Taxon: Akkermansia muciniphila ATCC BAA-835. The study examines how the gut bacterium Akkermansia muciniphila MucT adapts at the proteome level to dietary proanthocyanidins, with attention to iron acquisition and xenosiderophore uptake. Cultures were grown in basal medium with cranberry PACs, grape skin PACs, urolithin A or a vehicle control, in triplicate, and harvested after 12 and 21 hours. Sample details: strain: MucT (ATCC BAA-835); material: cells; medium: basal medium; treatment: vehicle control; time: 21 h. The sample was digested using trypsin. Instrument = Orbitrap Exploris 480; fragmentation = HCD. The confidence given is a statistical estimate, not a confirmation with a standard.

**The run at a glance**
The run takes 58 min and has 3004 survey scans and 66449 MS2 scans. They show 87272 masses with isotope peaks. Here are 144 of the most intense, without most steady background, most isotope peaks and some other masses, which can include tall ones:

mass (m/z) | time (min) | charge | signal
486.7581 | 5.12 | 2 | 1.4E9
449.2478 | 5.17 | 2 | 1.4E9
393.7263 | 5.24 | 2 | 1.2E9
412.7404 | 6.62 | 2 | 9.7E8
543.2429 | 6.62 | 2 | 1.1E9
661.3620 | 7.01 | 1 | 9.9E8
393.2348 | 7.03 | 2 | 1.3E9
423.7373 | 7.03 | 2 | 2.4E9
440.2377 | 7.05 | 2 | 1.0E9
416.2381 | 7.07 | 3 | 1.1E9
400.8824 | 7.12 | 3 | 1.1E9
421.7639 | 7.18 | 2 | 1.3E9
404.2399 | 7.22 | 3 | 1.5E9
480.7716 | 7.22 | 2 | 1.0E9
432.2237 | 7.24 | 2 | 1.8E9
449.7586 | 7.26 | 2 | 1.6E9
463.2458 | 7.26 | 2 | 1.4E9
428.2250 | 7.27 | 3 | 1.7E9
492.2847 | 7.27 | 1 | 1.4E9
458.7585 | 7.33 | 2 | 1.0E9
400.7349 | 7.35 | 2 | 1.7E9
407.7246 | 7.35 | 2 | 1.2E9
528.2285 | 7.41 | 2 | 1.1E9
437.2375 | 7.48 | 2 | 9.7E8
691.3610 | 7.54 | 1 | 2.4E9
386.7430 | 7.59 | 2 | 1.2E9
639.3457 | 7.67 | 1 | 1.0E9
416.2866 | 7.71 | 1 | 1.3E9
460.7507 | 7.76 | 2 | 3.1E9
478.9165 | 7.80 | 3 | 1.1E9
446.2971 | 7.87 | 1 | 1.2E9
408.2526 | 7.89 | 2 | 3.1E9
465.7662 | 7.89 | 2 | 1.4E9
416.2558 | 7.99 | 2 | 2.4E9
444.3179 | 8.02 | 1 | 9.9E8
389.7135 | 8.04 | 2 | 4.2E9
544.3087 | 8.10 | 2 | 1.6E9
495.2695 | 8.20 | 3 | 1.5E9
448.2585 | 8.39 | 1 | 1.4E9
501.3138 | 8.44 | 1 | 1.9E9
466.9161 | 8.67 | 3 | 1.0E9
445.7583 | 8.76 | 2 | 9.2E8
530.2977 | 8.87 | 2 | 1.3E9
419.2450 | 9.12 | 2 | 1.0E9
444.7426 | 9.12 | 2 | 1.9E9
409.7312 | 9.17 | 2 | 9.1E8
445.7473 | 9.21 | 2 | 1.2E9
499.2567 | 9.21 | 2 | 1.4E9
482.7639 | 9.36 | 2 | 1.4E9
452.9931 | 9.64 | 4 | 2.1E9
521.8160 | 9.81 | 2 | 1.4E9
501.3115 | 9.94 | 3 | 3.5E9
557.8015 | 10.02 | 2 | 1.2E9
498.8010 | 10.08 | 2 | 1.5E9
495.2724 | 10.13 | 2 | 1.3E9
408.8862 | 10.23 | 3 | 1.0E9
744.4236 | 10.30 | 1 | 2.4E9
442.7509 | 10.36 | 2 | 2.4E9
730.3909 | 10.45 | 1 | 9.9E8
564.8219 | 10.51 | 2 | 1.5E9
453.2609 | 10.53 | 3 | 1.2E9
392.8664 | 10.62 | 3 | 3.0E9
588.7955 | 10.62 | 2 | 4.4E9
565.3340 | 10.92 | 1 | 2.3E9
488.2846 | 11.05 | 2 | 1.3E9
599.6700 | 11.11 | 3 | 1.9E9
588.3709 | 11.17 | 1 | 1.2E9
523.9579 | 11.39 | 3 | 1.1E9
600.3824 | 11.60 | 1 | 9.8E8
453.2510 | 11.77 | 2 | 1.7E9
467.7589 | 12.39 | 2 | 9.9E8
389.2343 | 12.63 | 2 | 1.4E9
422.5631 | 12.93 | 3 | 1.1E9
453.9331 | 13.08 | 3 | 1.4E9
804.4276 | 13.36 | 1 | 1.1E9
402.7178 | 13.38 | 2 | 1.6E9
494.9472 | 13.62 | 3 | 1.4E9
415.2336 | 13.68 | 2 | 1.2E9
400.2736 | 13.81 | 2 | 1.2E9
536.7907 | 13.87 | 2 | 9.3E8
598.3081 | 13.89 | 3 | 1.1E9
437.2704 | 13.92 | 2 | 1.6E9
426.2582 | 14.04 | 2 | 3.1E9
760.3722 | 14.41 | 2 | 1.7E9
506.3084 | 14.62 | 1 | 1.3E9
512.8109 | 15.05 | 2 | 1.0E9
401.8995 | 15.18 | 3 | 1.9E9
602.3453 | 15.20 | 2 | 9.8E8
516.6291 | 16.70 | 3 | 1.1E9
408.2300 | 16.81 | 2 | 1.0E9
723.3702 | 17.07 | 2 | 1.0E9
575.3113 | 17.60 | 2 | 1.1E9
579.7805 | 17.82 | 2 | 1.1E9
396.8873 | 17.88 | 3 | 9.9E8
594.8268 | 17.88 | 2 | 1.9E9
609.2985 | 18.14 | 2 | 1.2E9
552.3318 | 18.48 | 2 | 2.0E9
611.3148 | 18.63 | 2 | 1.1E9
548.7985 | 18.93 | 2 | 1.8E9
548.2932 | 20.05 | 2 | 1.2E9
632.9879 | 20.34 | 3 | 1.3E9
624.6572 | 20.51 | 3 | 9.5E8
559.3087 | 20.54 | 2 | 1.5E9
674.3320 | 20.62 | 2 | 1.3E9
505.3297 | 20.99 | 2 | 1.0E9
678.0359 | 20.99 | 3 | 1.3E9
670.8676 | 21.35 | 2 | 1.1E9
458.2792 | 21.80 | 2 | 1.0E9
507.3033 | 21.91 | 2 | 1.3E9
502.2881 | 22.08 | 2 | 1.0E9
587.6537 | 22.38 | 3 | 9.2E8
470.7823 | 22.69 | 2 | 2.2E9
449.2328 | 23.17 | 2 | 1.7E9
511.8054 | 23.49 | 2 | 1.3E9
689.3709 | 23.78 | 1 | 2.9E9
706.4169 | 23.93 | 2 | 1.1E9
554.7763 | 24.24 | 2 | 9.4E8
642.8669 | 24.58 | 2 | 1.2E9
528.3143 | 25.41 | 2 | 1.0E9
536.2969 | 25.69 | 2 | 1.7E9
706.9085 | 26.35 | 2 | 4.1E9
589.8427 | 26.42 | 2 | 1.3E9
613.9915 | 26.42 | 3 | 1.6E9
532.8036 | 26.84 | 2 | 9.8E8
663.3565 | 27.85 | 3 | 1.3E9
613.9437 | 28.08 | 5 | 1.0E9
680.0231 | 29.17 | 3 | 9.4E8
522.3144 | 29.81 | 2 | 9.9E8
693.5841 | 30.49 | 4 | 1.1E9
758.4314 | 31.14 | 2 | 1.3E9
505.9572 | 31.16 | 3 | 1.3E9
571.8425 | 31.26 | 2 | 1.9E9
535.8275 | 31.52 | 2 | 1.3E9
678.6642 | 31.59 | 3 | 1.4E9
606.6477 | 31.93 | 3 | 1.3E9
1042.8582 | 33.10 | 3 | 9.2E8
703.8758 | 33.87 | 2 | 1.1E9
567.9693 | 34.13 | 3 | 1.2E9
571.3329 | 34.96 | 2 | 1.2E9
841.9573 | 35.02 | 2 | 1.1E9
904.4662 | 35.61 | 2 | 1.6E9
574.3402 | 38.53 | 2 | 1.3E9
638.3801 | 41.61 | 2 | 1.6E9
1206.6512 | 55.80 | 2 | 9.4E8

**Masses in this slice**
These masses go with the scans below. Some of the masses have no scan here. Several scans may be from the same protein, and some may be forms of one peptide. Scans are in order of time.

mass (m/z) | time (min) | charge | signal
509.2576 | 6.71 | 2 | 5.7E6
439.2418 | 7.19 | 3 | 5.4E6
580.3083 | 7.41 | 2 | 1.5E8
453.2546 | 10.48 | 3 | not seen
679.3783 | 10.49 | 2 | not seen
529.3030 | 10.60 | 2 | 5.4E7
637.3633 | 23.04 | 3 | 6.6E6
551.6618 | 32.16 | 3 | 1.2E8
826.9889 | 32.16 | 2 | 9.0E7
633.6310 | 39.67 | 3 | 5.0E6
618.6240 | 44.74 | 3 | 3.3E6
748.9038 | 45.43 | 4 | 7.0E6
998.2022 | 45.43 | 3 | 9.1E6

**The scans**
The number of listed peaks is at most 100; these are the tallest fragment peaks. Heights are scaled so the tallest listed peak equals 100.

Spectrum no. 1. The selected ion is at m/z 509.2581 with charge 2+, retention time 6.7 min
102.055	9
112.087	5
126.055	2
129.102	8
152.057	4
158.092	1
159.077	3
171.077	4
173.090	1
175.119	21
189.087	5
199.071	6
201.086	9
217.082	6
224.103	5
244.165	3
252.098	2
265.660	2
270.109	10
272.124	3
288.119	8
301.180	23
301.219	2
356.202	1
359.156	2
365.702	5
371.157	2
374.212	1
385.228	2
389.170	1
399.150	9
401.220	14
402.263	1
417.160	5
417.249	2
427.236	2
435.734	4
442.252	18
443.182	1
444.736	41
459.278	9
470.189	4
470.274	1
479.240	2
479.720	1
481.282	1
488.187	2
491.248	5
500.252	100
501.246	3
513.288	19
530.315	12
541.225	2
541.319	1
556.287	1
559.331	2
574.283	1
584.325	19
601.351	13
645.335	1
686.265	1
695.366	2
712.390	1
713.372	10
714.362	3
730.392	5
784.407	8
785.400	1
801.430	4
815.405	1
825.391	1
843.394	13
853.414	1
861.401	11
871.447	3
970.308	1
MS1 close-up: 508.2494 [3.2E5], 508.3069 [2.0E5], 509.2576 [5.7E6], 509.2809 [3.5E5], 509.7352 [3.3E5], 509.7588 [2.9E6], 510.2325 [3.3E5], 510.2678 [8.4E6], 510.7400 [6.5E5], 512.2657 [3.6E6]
Interpretation: ESAEAAGARR
Confidence in the match: 99%
Source protein: Cell shape-determining protein MreB (mreB, B2UP08)
Labelled peaks: 102.055 [a1], 112.087 [immonium R-NH3], 158.092 [y1-NH3], 159.077 [internal-SA], 173.090 [internal-AE-CO], 175.119 [y1], 189.087 [a2], 199.071 [b2-H2O], 201.086 [internal-AE], 217.082 [b2], 265.660 [y5^2], 270.109 [b3-H2O], 272.124 [internal-AEA], 288.119 [b3], 301.180 [y6^2], 356.202 [internal-AGAR], 359.156 [internal-SAEA], 365.702 [y7^2], 385.228 [y3-NH3], 399.150 [b4-H2O], 401.220 [y8^2], 417.160 [b4], 435.734 [y9-H2O^2], 442.252 [y4-NH3], 444.736 [y9^2], 459.278 [y4], 470.189 [b5-H2O], 500.252 [prec-H2O^2], 513.288 [y5-NH3], 530.315 [y5], 541.225 [b6-H2O], 584.325 [y6-NH3], 601.351 [y6], 712.390 [y7-H2O], 713.372 [y7-NH3], 730.392 [y7], 784.407 [y8-NH3], 801.430 [y8], 825.391 [b9-H2O], 843.394 [b9]

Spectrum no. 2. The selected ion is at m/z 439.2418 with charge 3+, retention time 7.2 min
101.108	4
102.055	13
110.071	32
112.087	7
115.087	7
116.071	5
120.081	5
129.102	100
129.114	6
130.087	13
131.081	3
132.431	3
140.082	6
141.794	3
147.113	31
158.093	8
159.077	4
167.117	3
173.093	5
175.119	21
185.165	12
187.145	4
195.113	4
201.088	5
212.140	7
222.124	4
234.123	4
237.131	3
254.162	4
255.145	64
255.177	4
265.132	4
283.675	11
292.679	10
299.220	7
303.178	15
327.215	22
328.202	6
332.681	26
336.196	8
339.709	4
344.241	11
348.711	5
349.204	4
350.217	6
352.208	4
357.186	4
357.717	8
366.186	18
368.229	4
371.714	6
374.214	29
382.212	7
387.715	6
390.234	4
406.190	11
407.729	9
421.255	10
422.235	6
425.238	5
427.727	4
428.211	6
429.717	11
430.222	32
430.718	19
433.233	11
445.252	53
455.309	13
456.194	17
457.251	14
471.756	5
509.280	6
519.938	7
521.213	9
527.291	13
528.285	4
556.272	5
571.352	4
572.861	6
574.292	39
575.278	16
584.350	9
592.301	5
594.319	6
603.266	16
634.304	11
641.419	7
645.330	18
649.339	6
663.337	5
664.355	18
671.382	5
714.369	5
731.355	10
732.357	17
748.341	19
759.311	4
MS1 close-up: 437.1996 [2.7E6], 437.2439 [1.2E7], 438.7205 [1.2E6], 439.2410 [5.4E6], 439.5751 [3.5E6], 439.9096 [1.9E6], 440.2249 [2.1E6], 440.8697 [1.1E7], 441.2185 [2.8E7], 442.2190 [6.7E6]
Interpretation: RAVKESAEAAGAR
Confidence in the match: 99%
Source protein: Cell shape-determining protein MreB (mreB, B2UP08)
Labelled peaks: 101.108 [immonium K], 102.055 [immonium E], 112.087 [immonium R-NH3], 129.114 [a1], 158.093 [y1-NH3], 175.119 [y1], 283.675 [b5-H2O^2], 292.679 [b5^2], 299.220 [a3], 303.178 [y3], 327.215 [b3], 336.196 [b6^2], 357.186 [y4-NH3], 371.714 [b7^2], 374.214 [y4], 427.727 [b8-NH3^2], 433.233 [prec-H2O^3], 445.252 [y5], 455.309 [b4], 471.756 [b9^2], 574.292 [y6], 584.350 [b5], 645.330 [y7], 671.382 [b6], 732.357 [y8]

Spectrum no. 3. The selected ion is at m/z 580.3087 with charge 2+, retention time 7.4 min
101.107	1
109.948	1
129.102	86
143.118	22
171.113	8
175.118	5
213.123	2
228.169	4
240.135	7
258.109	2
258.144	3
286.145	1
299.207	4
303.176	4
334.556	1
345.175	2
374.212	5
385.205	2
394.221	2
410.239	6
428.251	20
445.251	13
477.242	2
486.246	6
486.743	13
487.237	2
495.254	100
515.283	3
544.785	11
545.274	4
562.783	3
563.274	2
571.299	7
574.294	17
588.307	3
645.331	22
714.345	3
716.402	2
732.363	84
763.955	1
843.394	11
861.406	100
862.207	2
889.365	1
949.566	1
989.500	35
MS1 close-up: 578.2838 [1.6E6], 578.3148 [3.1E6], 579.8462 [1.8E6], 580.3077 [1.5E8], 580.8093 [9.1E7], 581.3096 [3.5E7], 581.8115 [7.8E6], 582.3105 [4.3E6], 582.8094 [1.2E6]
Against scan 2, the neutral mass is about 156.10 Da lighter. Shared peaks include that scan's y1, y3, y4, y5, y6, y7 and y8. Moved by the same mass: that scan's b3 to 171.113 (b2 here), b4 to 299.207 (b3 here), b5 to 428.251 (b4 here), b6 to 515.283 (b5 here).
Interpretation: AVKESAEAAGAR
Confidence in the match: 99%
Source protein: Cell shape-determining protein MreB (mreB, B2UP08)
Labelled peaks: 101.107 [immonium K], 143.118 [a2], 171.113 [b2], 175.118 [y1], 228.169 [internal-VK], 240.135 [internal-KE-H2O], 258.144 [internal-KE], 299.207 [b3], 303.176 [y3], 345.175 [internal-KES], 374.212 [y4], 410.239 [b4-H2O], 428.251 [b4], 445.251 [y5], 486.246 [y10-H2O^2], 486.743 [y10-NH3^2], 495.254 [y10^2], 515.283 [b5], 544.785 [y11^2], 571.299 [prec-H2O^2], 574.294 [y6], 645.331 [y7], 714.345 [y8-H2O], 732.363 [y8], 843.394 [y9-H2O], 861.406 [y9], 989.500 [y10]

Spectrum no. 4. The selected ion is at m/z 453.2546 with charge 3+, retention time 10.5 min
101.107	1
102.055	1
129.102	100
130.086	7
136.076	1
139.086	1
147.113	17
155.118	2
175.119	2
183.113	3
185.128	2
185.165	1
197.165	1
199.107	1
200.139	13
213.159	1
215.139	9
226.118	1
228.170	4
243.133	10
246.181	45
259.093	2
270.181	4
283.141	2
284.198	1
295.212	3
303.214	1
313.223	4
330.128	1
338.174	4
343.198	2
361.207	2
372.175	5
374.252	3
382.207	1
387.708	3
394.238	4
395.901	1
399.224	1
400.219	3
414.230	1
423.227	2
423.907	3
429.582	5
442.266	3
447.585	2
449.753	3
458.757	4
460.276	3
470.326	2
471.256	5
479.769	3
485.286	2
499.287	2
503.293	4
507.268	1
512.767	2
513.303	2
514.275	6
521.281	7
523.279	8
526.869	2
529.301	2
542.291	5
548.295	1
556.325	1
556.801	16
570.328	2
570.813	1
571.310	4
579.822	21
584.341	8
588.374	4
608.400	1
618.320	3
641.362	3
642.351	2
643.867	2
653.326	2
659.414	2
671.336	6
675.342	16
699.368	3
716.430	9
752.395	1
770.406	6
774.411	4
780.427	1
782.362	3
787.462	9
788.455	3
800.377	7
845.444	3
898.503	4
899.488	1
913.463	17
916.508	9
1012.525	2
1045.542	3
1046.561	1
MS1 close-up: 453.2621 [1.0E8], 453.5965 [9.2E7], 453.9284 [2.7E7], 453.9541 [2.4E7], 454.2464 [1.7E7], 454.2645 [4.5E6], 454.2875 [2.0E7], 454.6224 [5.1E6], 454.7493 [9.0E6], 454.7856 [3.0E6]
Interpretation: GDKVLAVGDEAKR
Confidence in the match: 99%
Source protein: Cell shape-determining protein MreB (mreB, B2UP08)
Labelled peaks: 101.107 [immonium K], 102.055 [immonium E], 175.119 [y1], 283.141 [b3-H2O], 303.214 [y2], 338.174 [y6^2], 374.252 [y3], 382.207 [b4-H2O], 387.708 [y7^2], 395.901 [y11^3], 400.219 [b4], 423.227 [y8^2], 471.256 [y9-NH3^2], 479.769 [y9^2], 485.286 [y4-H2O], 503.293 [y4], 513.303 [b5], 529.301 [y10^2], 584.341 [b6], 618.320 [y5], 642.351 [y12-NH3^2], 675.342 [y6], 774.411 [y7], 845.444 [y8]
Likely also present: AKLEEAGAKVDVK (3+), giving 147.113 [y1], 200.139 [b2], 246.181 [y2], 313.223 [b3], 361.207 [y3], 442.266 [b4], 460.276 [y4], 571.310 [b5], 588.374 [y5], 699.368 [b7], 716.430 [y7], 770.406 [b8], 787.462 [y8], 898.503 [b9], 916.508 [y9]

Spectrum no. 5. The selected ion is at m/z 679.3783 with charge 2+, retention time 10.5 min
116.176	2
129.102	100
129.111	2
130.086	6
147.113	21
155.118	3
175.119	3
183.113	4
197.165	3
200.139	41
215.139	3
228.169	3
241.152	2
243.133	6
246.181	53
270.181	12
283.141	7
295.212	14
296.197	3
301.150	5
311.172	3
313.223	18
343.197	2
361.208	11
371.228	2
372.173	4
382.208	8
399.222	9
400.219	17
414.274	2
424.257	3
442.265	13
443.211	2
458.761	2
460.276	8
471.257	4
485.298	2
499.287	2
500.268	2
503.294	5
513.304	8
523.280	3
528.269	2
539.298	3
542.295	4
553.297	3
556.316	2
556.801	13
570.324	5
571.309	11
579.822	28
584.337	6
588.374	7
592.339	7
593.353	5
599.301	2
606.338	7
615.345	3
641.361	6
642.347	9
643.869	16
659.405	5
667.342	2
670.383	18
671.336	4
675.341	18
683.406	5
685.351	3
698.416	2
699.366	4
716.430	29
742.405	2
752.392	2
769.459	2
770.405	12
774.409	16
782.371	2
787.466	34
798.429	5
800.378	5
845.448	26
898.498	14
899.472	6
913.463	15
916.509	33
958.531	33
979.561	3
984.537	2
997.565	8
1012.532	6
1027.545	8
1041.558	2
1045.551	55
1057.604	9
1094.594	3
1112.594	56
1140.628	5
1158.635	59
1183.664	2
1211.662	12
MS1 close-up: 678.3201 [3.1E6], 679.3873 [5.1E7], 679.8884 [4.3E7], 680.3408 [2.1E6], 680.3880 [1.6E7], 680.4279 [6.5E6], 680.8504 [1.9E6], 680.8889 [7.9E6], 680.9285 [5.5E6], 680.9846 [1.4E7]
The same neutral mass as scan 4, at another charge and at about the same time. The peaks in common include scan 4's b4, b5, b6, y1, y4, y6, y7 and y8.
Interpretation: GDKVLAVGDEAKR
Confidence in the match: 99%
Source protein: Cell shape-determining protein MreB (mreB, B2UP08)
Labelled peaks: 175.119 [y1], 283.141 [b3-H2O], 301.150 [b3], 382.208 [b4-H2O], 400.219 [b4], 471.257 [y9-NH3^2], 503.294 [y4], 513.304 [b5], 528.269 [b11^2], 584.337 [b6], 593.353 [y11^2], 642.347 [y12-NH3^2], 675.341 [y6], 683.406 [b7], 774.409 [y7], 845.448 [y8], 958.531 [y9], 1057.604 [y10]
Likely also present: AKLEEAGAKVDVK (2+), giving 147.113 [y1], 200.139 [b2], 246.181 [y2], 313.223 [b3], 361.208 [y3], 442.265 [b4], 460.276 [y4], 571.309 [b5], 588.374 [y5], 659.405 [y6], 699.366 [b7], 716.430 [y7], 770.405 [b8], 787.466 [y8], 898.498 [b9], 916.509 [y9], 997.565 [b10], 1045.551 [y10], 1112.594 [b11], 1158.635 [y11], 1211.662 [b12]

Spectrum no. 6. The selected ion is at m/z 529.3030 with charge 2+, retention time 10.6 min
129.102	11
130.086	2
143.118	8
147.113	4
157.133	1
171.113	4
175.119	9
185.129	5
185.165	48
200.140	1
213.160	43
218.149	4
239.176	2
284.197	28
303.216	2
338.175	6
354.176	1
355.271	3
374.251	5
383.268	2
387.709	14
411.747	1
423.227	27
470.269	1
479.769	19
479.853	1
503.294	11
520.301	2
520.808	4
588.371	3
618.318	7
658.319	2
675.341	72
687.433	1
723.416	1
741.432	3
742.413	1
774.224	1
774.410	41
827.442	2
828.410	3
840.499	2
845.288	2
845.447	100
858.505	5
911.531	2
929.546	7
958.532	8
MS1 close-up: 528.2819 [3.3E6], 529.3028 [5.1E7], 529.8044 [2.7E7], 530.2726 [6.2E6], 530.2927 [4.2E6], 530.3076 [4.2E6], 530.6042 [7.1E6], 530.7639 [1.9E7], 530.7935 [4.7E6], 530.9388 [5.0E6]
Against scan 4, the neutral mass is about 300.15 Da lighter. The peaks in common include that scan's y5, y6, y6^2, y7, y7^2, y8, y8^2 and y9^2. Moved by the same mass: scan 4's b5 to 213.160 (b2 here), b6 to 284.197 (b3 here).
Interpretation: VLAVGDEAKR
Confidence in the match: 99%
Source protein: Cell shape-determining protein MreB (mreB, B2UP08)
Labelled peaks: 143.118 [internal-AV-CO], 157.133 [internal-LA-CO], 171.113 [internal-AV], 175.119 [y1], 185.129 [internal-LA], 185.165 [a2], 200.140 [internal-AK], 213.160 [b2], 284.197 [b3], 303.216 [y2], 338.175 [y6^2], 355.271 [a4], 374.251 [y3], 383.268 [b4], 387.709 [y7^2], 423.227 [y8^2], 479.769 [y9^2], 503.294 [y4], 520.301 [prec-H2O^2], 618.318 [y5], 658.319 [y6-NH3], 675.341 [y6], 774.410 [y7], 827.442 [y8-H2O], 845.447 [y8], 958.532 [y9]

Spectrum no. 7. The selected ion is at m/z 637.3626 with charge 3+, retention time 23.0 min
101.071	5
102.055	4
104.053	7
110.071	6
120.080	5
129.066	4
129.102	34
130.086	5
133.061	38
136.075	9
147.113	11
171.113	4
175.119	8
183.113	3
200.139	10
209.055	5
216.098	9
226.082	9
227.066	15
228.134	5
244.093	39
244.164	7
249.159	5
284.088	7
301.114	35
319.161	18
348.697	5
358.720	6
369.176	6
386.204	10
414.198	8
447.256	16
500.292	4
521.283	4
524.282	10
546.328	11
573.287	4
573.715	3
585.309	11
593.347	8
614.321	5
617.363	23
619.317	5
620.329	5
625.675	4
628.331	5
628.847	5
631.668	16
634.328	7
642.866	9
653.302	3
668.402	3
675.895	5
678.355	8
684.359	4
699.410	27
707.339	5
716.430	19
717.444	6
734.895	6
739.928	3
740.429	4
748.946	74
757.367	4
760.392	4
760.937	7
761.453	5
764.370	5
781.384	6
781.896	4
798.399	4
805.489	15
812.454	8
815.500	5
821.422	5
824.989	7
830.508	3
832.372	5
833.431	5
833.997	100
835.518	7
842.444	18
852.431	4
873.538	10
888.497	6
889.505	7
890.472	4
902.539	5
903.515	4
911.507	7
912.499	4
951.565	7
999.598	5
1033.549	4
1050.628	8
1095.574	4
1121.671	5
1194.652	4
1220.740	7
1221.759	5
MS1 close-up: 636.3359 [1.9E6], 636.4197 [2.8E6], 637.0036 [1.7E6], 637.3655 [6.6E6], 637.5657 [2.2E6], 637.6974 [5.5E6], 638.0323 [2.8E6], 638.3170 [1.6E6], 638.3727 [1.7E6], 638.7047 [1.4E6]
Interpretation: DQGIVLREPSVVAVKGDK
Confidence in the match: 99%
Source protein: Cell shape-determining protein MreB (mreB, B2UP08)
Labelled peaks: 101.071 [immonium Q], 102.055 [immonium E], 129.102 [y1-H2O], 130.086 [y1-NH3], 147.113 [y1], 171.113 [internal-GI], 216.098 [a2], 226.082 [b2-H2O], 227.066 [b2-NH3], 244.093 [b2], 284.088 [b3-NH3], 301.114 [b3], 319.161 [y3], 358.720 [y7^2], 386.204 [a4], 414.198 [b4], 447.256 [y4], 500.292 [y10^2], 546.328 [y5], 617.363 [y6], 642.866 [y12^2], 699.410 [y13^2], 716.430 [y7], 739.928 [y14-H2O^2], 740.429 [y14-NH3^2], 748.946 [y14^2], 805.489 [y15^2], 815.500 [y8], 824.989 [b16^2], 833.997 [y16^2], 889.505 [y17-NH3^2], 902.539 [y9], 911.507 [b8], 999.598 [y10], 1095.574 [b10], 1194.652 [b11]

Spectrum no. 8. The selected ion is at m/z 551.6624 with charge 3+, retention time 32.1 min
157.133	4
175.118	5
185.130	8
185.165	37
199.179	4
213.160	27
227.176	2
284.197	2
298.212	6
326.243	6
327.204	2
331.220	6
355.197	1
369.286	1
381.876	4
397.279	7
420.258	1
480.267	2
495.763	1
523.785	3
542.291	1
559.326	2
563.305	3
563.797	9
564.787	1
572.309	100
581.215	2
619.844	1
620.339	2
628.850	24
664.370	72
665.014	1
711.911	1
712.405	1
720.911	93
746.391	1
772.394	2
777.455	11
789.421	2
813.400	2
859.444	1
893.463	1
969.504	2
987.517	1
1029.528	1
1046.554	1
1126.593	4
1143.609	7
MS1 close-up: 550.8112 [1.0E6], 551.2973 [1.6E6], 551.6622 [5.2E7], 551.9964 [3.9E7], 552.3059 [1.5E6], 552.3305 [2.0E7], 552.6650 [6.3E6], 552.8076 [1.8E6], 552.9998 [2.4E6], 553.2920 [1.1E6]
Interpretation: VLIAIPSGITEVERR
Confidence in the match: 99%
Source protein: Cell shape-determining protein MreB (mreB, B2UP08)
Labelled peaks: 175.118 [y1], 185.165 [a2], 199.179 [internal-LI-CO], 213.160 [b2], 227.176 [internal-LI], 298.212 [internal-LIA], 326.243 [b3], 331.220 [y2], 355.197 [internal-IPSG], 369.286 [a4], 397.279 [b4], 480.267 [y8^2], 523.785 [y9^2], 559.326 [y4], 563.305 [y10-H2O^2], 563.797 [y10-NH3^2], 572.309 [y10^2], 619.844 [y11-H2O^2], 620.339 [y11-NH3^2], 628.850 [y11^2], 664.370 [y12^2], 711.911 [y13-H2O^2], 720.911 [y13^2], 772.394 [y6-NH3], 777.455 [y14^2], 789.421 [y6], 1029.528 [y9-NH3], 1046.554 [y9], 1126.593 [y10-NH3], 1143.609 [y10]

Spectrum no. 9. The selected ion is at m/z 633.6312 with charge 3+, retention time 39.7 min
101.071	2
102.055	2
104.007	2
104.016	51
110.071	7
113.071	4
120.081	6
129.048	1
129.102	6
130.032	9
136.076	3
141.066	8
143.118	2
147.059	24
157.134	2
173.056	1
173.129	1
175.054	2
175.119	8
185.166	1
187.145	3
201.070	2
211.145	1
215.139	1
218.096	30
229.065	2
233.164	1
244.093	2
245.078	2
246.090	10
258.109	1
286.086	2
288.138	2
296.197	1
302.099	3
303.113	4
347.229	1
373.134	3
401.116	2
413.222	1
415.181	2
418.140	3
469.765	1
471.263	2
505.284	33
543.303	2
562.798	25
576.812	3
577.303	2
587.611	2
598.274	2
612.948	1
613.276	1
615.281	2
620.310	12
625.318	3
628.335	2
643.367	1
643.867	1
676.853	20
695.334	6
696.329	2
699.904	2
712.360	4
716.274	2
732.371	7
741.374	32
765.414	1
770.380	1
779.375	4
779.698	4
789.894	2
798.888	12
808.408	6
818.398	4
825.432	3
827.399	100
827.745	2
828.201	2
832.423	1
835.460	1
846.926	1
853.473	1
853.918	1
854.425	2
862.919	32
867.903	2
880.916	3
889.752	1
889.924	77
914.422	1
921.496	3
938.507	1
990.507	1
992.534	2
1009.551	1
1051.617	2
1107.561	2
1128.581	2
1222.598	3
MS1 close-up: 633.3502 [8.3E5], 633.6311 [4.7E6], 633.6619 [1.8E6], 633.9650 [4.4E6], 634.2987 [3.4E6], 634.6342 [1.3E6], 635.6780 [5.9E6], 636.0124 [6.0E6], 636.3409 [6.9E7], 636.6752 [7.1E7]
Interpretation: C[Propionamide]AGDELDDAIISYMRR
Confidence in the match: 90%
Source protein: Cell shape-determining protein MreB (mreB, B2UP08)
Labelled peaks: 102.055 [immonium E], 136.076 [immonium Y], 147.059 [a1], 173.056 [internal-GD], 175.119 [y1], 218.096 [a2], 244.093 [internal-AGD], 245.078 [internal-DE], 246.090 [b2], 302.099 [internal-GDE], 303.113 [b3], 373.134 [internal-AGDE], 413.222 [y6^2], 415.181 [internal-GDEL], 418.140 [b4], 469.765 [y7^2], 505.284 [y8^2], 562.798 [y9^2], 620.310 [y10^2], 625.318 [y4], 676.853 [y11^2], 695.334 [y5-NH3], 712.360 [y5], 732.371 [y12-H2O^2], 741.374 [y12^2], 798.888 [y13^2], 808.408 [y6-NH3], 818.398 [y14-H2O^2], 825.432 [y6], 827.399 [y14^2], 853.918 [y15-H2O^2], 854.425 [y15-H2O^2 isotope], 862.919 [y15^2], 921.496 [y7-NH3], 992.534 [y8-NH3], 1009.551 [y8], 1107.561 [y9-NH3], 1222.598 [y10-NH3]

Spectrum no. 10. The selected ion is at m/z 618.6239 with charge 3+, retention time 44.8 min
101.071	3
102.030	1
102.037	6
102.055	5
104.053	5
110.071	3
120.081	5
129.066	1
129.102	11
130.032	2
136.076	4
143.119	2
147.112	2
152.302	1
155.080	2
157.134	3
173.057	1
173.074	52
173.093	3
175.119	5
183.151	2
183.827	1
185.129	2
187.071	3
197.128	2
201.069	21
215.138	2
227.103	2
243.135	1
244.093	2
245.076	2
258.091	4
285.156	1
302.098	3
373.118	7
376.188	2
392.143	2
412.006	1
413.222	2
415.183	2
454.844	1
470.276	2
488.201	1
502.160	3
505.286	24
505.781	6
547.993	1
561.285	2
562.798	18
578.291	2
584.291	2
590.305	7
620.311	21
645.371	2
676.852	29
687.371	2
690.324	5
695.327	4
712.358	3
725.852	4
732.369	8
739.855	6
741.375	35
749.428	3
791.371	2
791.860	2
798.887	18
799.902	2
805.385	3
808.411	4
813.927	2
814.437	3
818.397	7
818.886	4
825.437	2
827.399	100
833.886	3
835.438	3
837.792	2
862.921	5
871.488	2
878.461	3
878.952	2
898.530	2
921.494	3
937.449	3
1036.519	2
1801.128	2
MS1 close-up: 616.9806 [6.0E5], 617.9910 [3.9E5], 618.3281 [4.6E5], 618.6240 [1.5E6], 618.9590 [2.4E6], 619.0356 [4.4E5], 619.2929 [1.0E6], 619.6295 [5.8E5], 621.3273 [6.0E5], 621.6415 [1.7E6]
Relative to scan 9, this peptide measures about 45.02 Da lighter. Shared peaks include that scan's y8^2, y9^2, y10^2, y11^2, y12^2, y13^2, y14^2 and y15^2. Shifted by that mass: that scan's b2 to 201.069, b3 to 258.091, b4 to 373.118.
Interpretation: [Delta:H(2)C(2)]-CAGDELDDAIISYMRR
Confidence in the match: 85%
Other possibilities: none of these - 15%
Source protein: Cell shape-determining protein MreB (mreB, B2UP08)
Labelled peaks: 101.071 [internal-AG-CO], 102.037 [a1], 102.055 [immonium E], 104.053 [immonium M], 129.066 [internal-AG], 130.032 [b1], 136.076 [immonium Y], 157.134 [internal-AI-CO], 173.057 [internal-GD], 173.074 [a2], 175.119 [y1], 185.129 [internal-AI], 187.071 [internal-DA], 201.069 [b2], 215.138 [internal-EL-CO], 243.135 [internal-EL], 244.093 [internal-AGD], 245.076 [internal-DE], 258.091 [b3], 302.098 [internal-GDE], 373.118 [b4], 413.222 [y6^2], 415.183 [internal-GDEL], 502.160 [b5], 505.286 [y8^2], 562.798 [y9^2], 620.311 [y10^2], 676.852 [y11^2], 695.327 [y5-NH3], 712.358 [y5], 732.369 [y12-H2O^2], 741.375 [y12^2], 798.887 [y13^2], 808.411 [y6-NH3], 818.397 [y14-H2O^2], 818.886 [y14-NH3^2], 825.437 [y6], 827.399 [y14^2], 862.921 [y15^2], 921.494 [y7-NH3]

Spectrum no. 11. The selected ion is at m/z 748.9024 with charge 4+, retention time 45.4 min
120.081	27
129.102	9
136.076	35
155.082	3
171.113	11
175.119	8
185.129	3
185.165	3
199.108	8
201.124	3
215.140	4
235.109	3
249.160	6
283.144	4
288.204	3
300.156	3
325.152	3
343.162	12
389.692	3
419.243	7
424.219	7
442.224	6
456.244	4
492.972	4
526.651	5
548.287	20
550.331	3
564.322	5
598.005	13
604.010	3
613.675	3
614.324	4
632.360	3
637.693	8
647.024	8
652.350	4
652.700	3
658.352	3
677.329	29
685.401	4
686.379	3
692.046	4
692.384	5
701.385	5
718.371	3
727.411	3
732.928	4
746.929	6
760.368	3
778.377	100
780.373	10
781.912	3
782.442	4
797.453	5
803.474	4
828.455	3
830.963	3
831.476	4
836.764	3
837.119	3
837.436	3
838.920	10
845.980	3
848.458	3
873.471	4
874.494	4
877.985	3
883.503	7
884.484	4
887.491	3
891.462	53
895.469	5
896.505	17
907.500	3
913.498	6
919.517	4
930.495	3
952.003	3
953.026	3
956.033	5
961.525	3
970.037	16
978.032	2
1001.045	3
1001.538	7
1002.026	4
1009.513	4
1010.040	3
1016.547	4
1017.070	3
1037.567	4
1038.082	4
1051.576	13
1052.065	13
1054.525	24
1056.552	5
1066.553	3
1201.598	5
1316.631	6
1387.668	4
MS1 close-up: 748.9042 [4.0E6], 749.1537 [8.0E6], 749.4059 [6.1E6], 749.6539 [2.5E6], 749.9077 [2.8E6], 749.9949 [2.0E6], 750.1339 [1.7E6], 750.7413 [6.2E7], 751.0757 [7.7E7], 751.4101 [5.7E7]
Interpretation: TPGSVTAIRPLKDGVIADFYITEEMLR
Confidence in the match: 99%
Source protein: Cell shape-determining protein MreB (mreB, B2UP08)
Labelled peaks: 120.081 [immonium F], 136.076 [immonium Y], 155.082 [internal-PG], 171.113 [a2], 175.119 [y1], 185.129 [internal-AI], 199.108 [b2], 201.124 [internal-VT], 215.140 [internal-IT], 288.204 [y2], 300.156 [internal-IAD], 325.152 [b4-H2O], 343.162 [b4], 389.692 [y6^2], 419.243 [y3], 424.219 [b5-H2O], 548.287 [y4], 598.005 [b18^3], 614.324 [b7], 647.024 [b19^3], 677.329 [y5], 701.385 [b20^3], 746.929 [b15^2], 760.368 [y6-H2O], 778.377 [y6], 803.474 [b16^2], 883.503 [b9], 887.491 [b18-H2O^2], 891.462 [y7], 896.505 [b18^2], 961.525 [b19-NH3^2], 970.037 [b19^2], 1051.576 [b20^2], 1054.525 [y8], 1201.598 [y9], 1316.631 [y10], 1387.668 [y11]

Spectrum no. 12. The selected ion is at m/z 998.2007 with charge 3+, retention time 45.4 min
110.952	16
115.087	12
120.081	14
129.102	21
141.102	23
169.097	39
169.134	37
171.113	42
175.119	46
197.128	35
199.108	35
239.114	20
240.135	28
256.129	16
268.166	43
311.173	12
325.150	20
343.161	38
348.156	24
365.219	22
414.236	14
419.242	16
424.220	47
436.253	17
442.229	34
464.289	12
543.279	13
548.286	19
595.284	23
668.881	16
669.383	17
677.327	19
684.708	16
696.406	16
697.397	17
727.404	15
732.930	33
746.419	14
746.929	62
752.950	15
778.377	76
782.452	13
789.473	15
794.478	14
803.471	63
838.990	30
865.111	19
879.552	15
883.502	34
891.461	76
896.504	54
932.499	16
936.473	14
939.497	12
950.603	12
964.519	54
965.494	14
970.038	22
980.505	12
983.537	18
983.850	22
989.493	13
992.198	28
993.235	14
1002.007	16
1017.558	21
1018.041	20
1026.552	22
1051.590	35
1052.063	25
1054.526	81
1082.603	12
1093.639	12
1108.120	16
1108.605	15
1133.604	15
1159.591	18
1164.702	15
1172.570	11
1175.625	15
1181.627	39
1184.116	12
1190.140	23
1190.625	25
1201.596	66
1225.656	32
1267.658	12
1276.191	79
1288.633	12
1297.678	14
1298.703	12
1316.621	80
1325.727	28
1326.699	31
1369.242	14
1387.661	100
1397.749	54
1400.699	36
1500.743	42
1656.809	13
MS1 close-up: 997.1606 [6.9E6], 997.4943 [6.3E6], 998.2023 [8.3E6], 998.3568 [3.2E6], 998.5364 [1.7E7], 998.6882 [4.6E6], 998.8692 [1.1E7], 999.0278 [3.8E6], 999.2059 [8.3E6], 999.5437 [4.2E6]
The same neutral mass as scan 11, in a different charge state and at about the same time. The peaks in common include scan 11's y4, y5, y6, y7, y8, y9, y10 and y11.
Interpretation: TPGSVTAIRPLKDGVIADFYITEEMLR
Confidence in the match: 99%
Source protein: Cell shape-determining protein MreB (mreB, B2UP08)
Labelled peaks: 120.081 [immonium F], 171.113 [a2], 175.119 [y1], 199.108 [b2], 256.129 [b3], 325.150 [b4-H2O], 343.161 [b4], 414.236 [a5], 419.242 [y3], 424.220 [b5-H2O], 442.229 [b5], 543.279 [b6], 548.286 [y4], 668.881 [b13^2], 669.383 [b13^2 isotope], 677.327 [y5], 697.397 [b14^2], 727.404 [b8], 746.929 [b15^2], 778.377 [y6], 803.471 [b16^2], 838.990 [b17^2], 883.502 [b9], 891.461 [y7], 896.504 [b18^2], 964.519 [y26^3], 970.038 [b19^2], 992.198 [prec-H2O^3], 1054.526 [y8], 1093.639 [b11], 1108.120 [b21^2], 1133.604 [y19^2], 1181.627 [y20-NH3^2], 1190.140 [y20^2], 1201.596 [y9], 1225.656 [y21^2], 1276.191 [y22^2], 1316.621 [y10], 1325.727 [y23^2], 1369.242 [y24^2], 1387.661 [y11], 1397.749 [y25^2], 1500.743 [y12]

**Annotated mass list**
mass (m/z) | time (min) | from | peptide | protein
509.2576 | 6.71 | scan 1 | ESAEAAGARR | mreB
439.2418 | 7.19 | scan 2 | RAVKESAEAAGAR | mreB
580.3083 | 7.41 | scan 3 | AVKESAEAAGAR | mreB
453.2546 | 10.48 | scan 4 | GDKVLAVGDEAKR | mreB
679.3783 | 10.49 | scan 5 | GDKVLAVGDEAKR | mreB
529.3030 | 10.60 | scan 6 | VLAVGDEAKR | mreB
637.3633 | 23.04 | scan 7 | DQGIVLREPSVVAVKGDK | mreB
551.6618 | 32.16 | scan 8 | VLIAIPSGITEVERR | mreB
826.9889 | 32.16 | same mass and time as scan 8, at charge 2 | VLIAIPSGITEVERR | mreB
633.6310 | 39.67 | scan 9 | C[Propionamide]AGDELDDAIISYMRR | mreB
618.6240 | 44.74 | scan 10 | [Delta:H(2)C(2)]-CAGDELDDAIISYMRR | mreB
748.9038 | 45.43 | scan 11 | TPGSVTAIRPLKDGVIADFYITEEMLR | mreB
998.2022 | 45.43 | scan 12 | TPGSVTAIRPLKDGVIADFYITEEMLR | mreB

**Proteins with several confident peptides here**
- Scans 1, 2, 3, 4, 5, 6, 7, 8, 9, 10, 11 and 12: 9 peptides of Cell shape-determining protein MreB (mreB, B2UP08). These scans cover residues 31-58, 63-89, 106-133 and 185-200 of its 343 residues.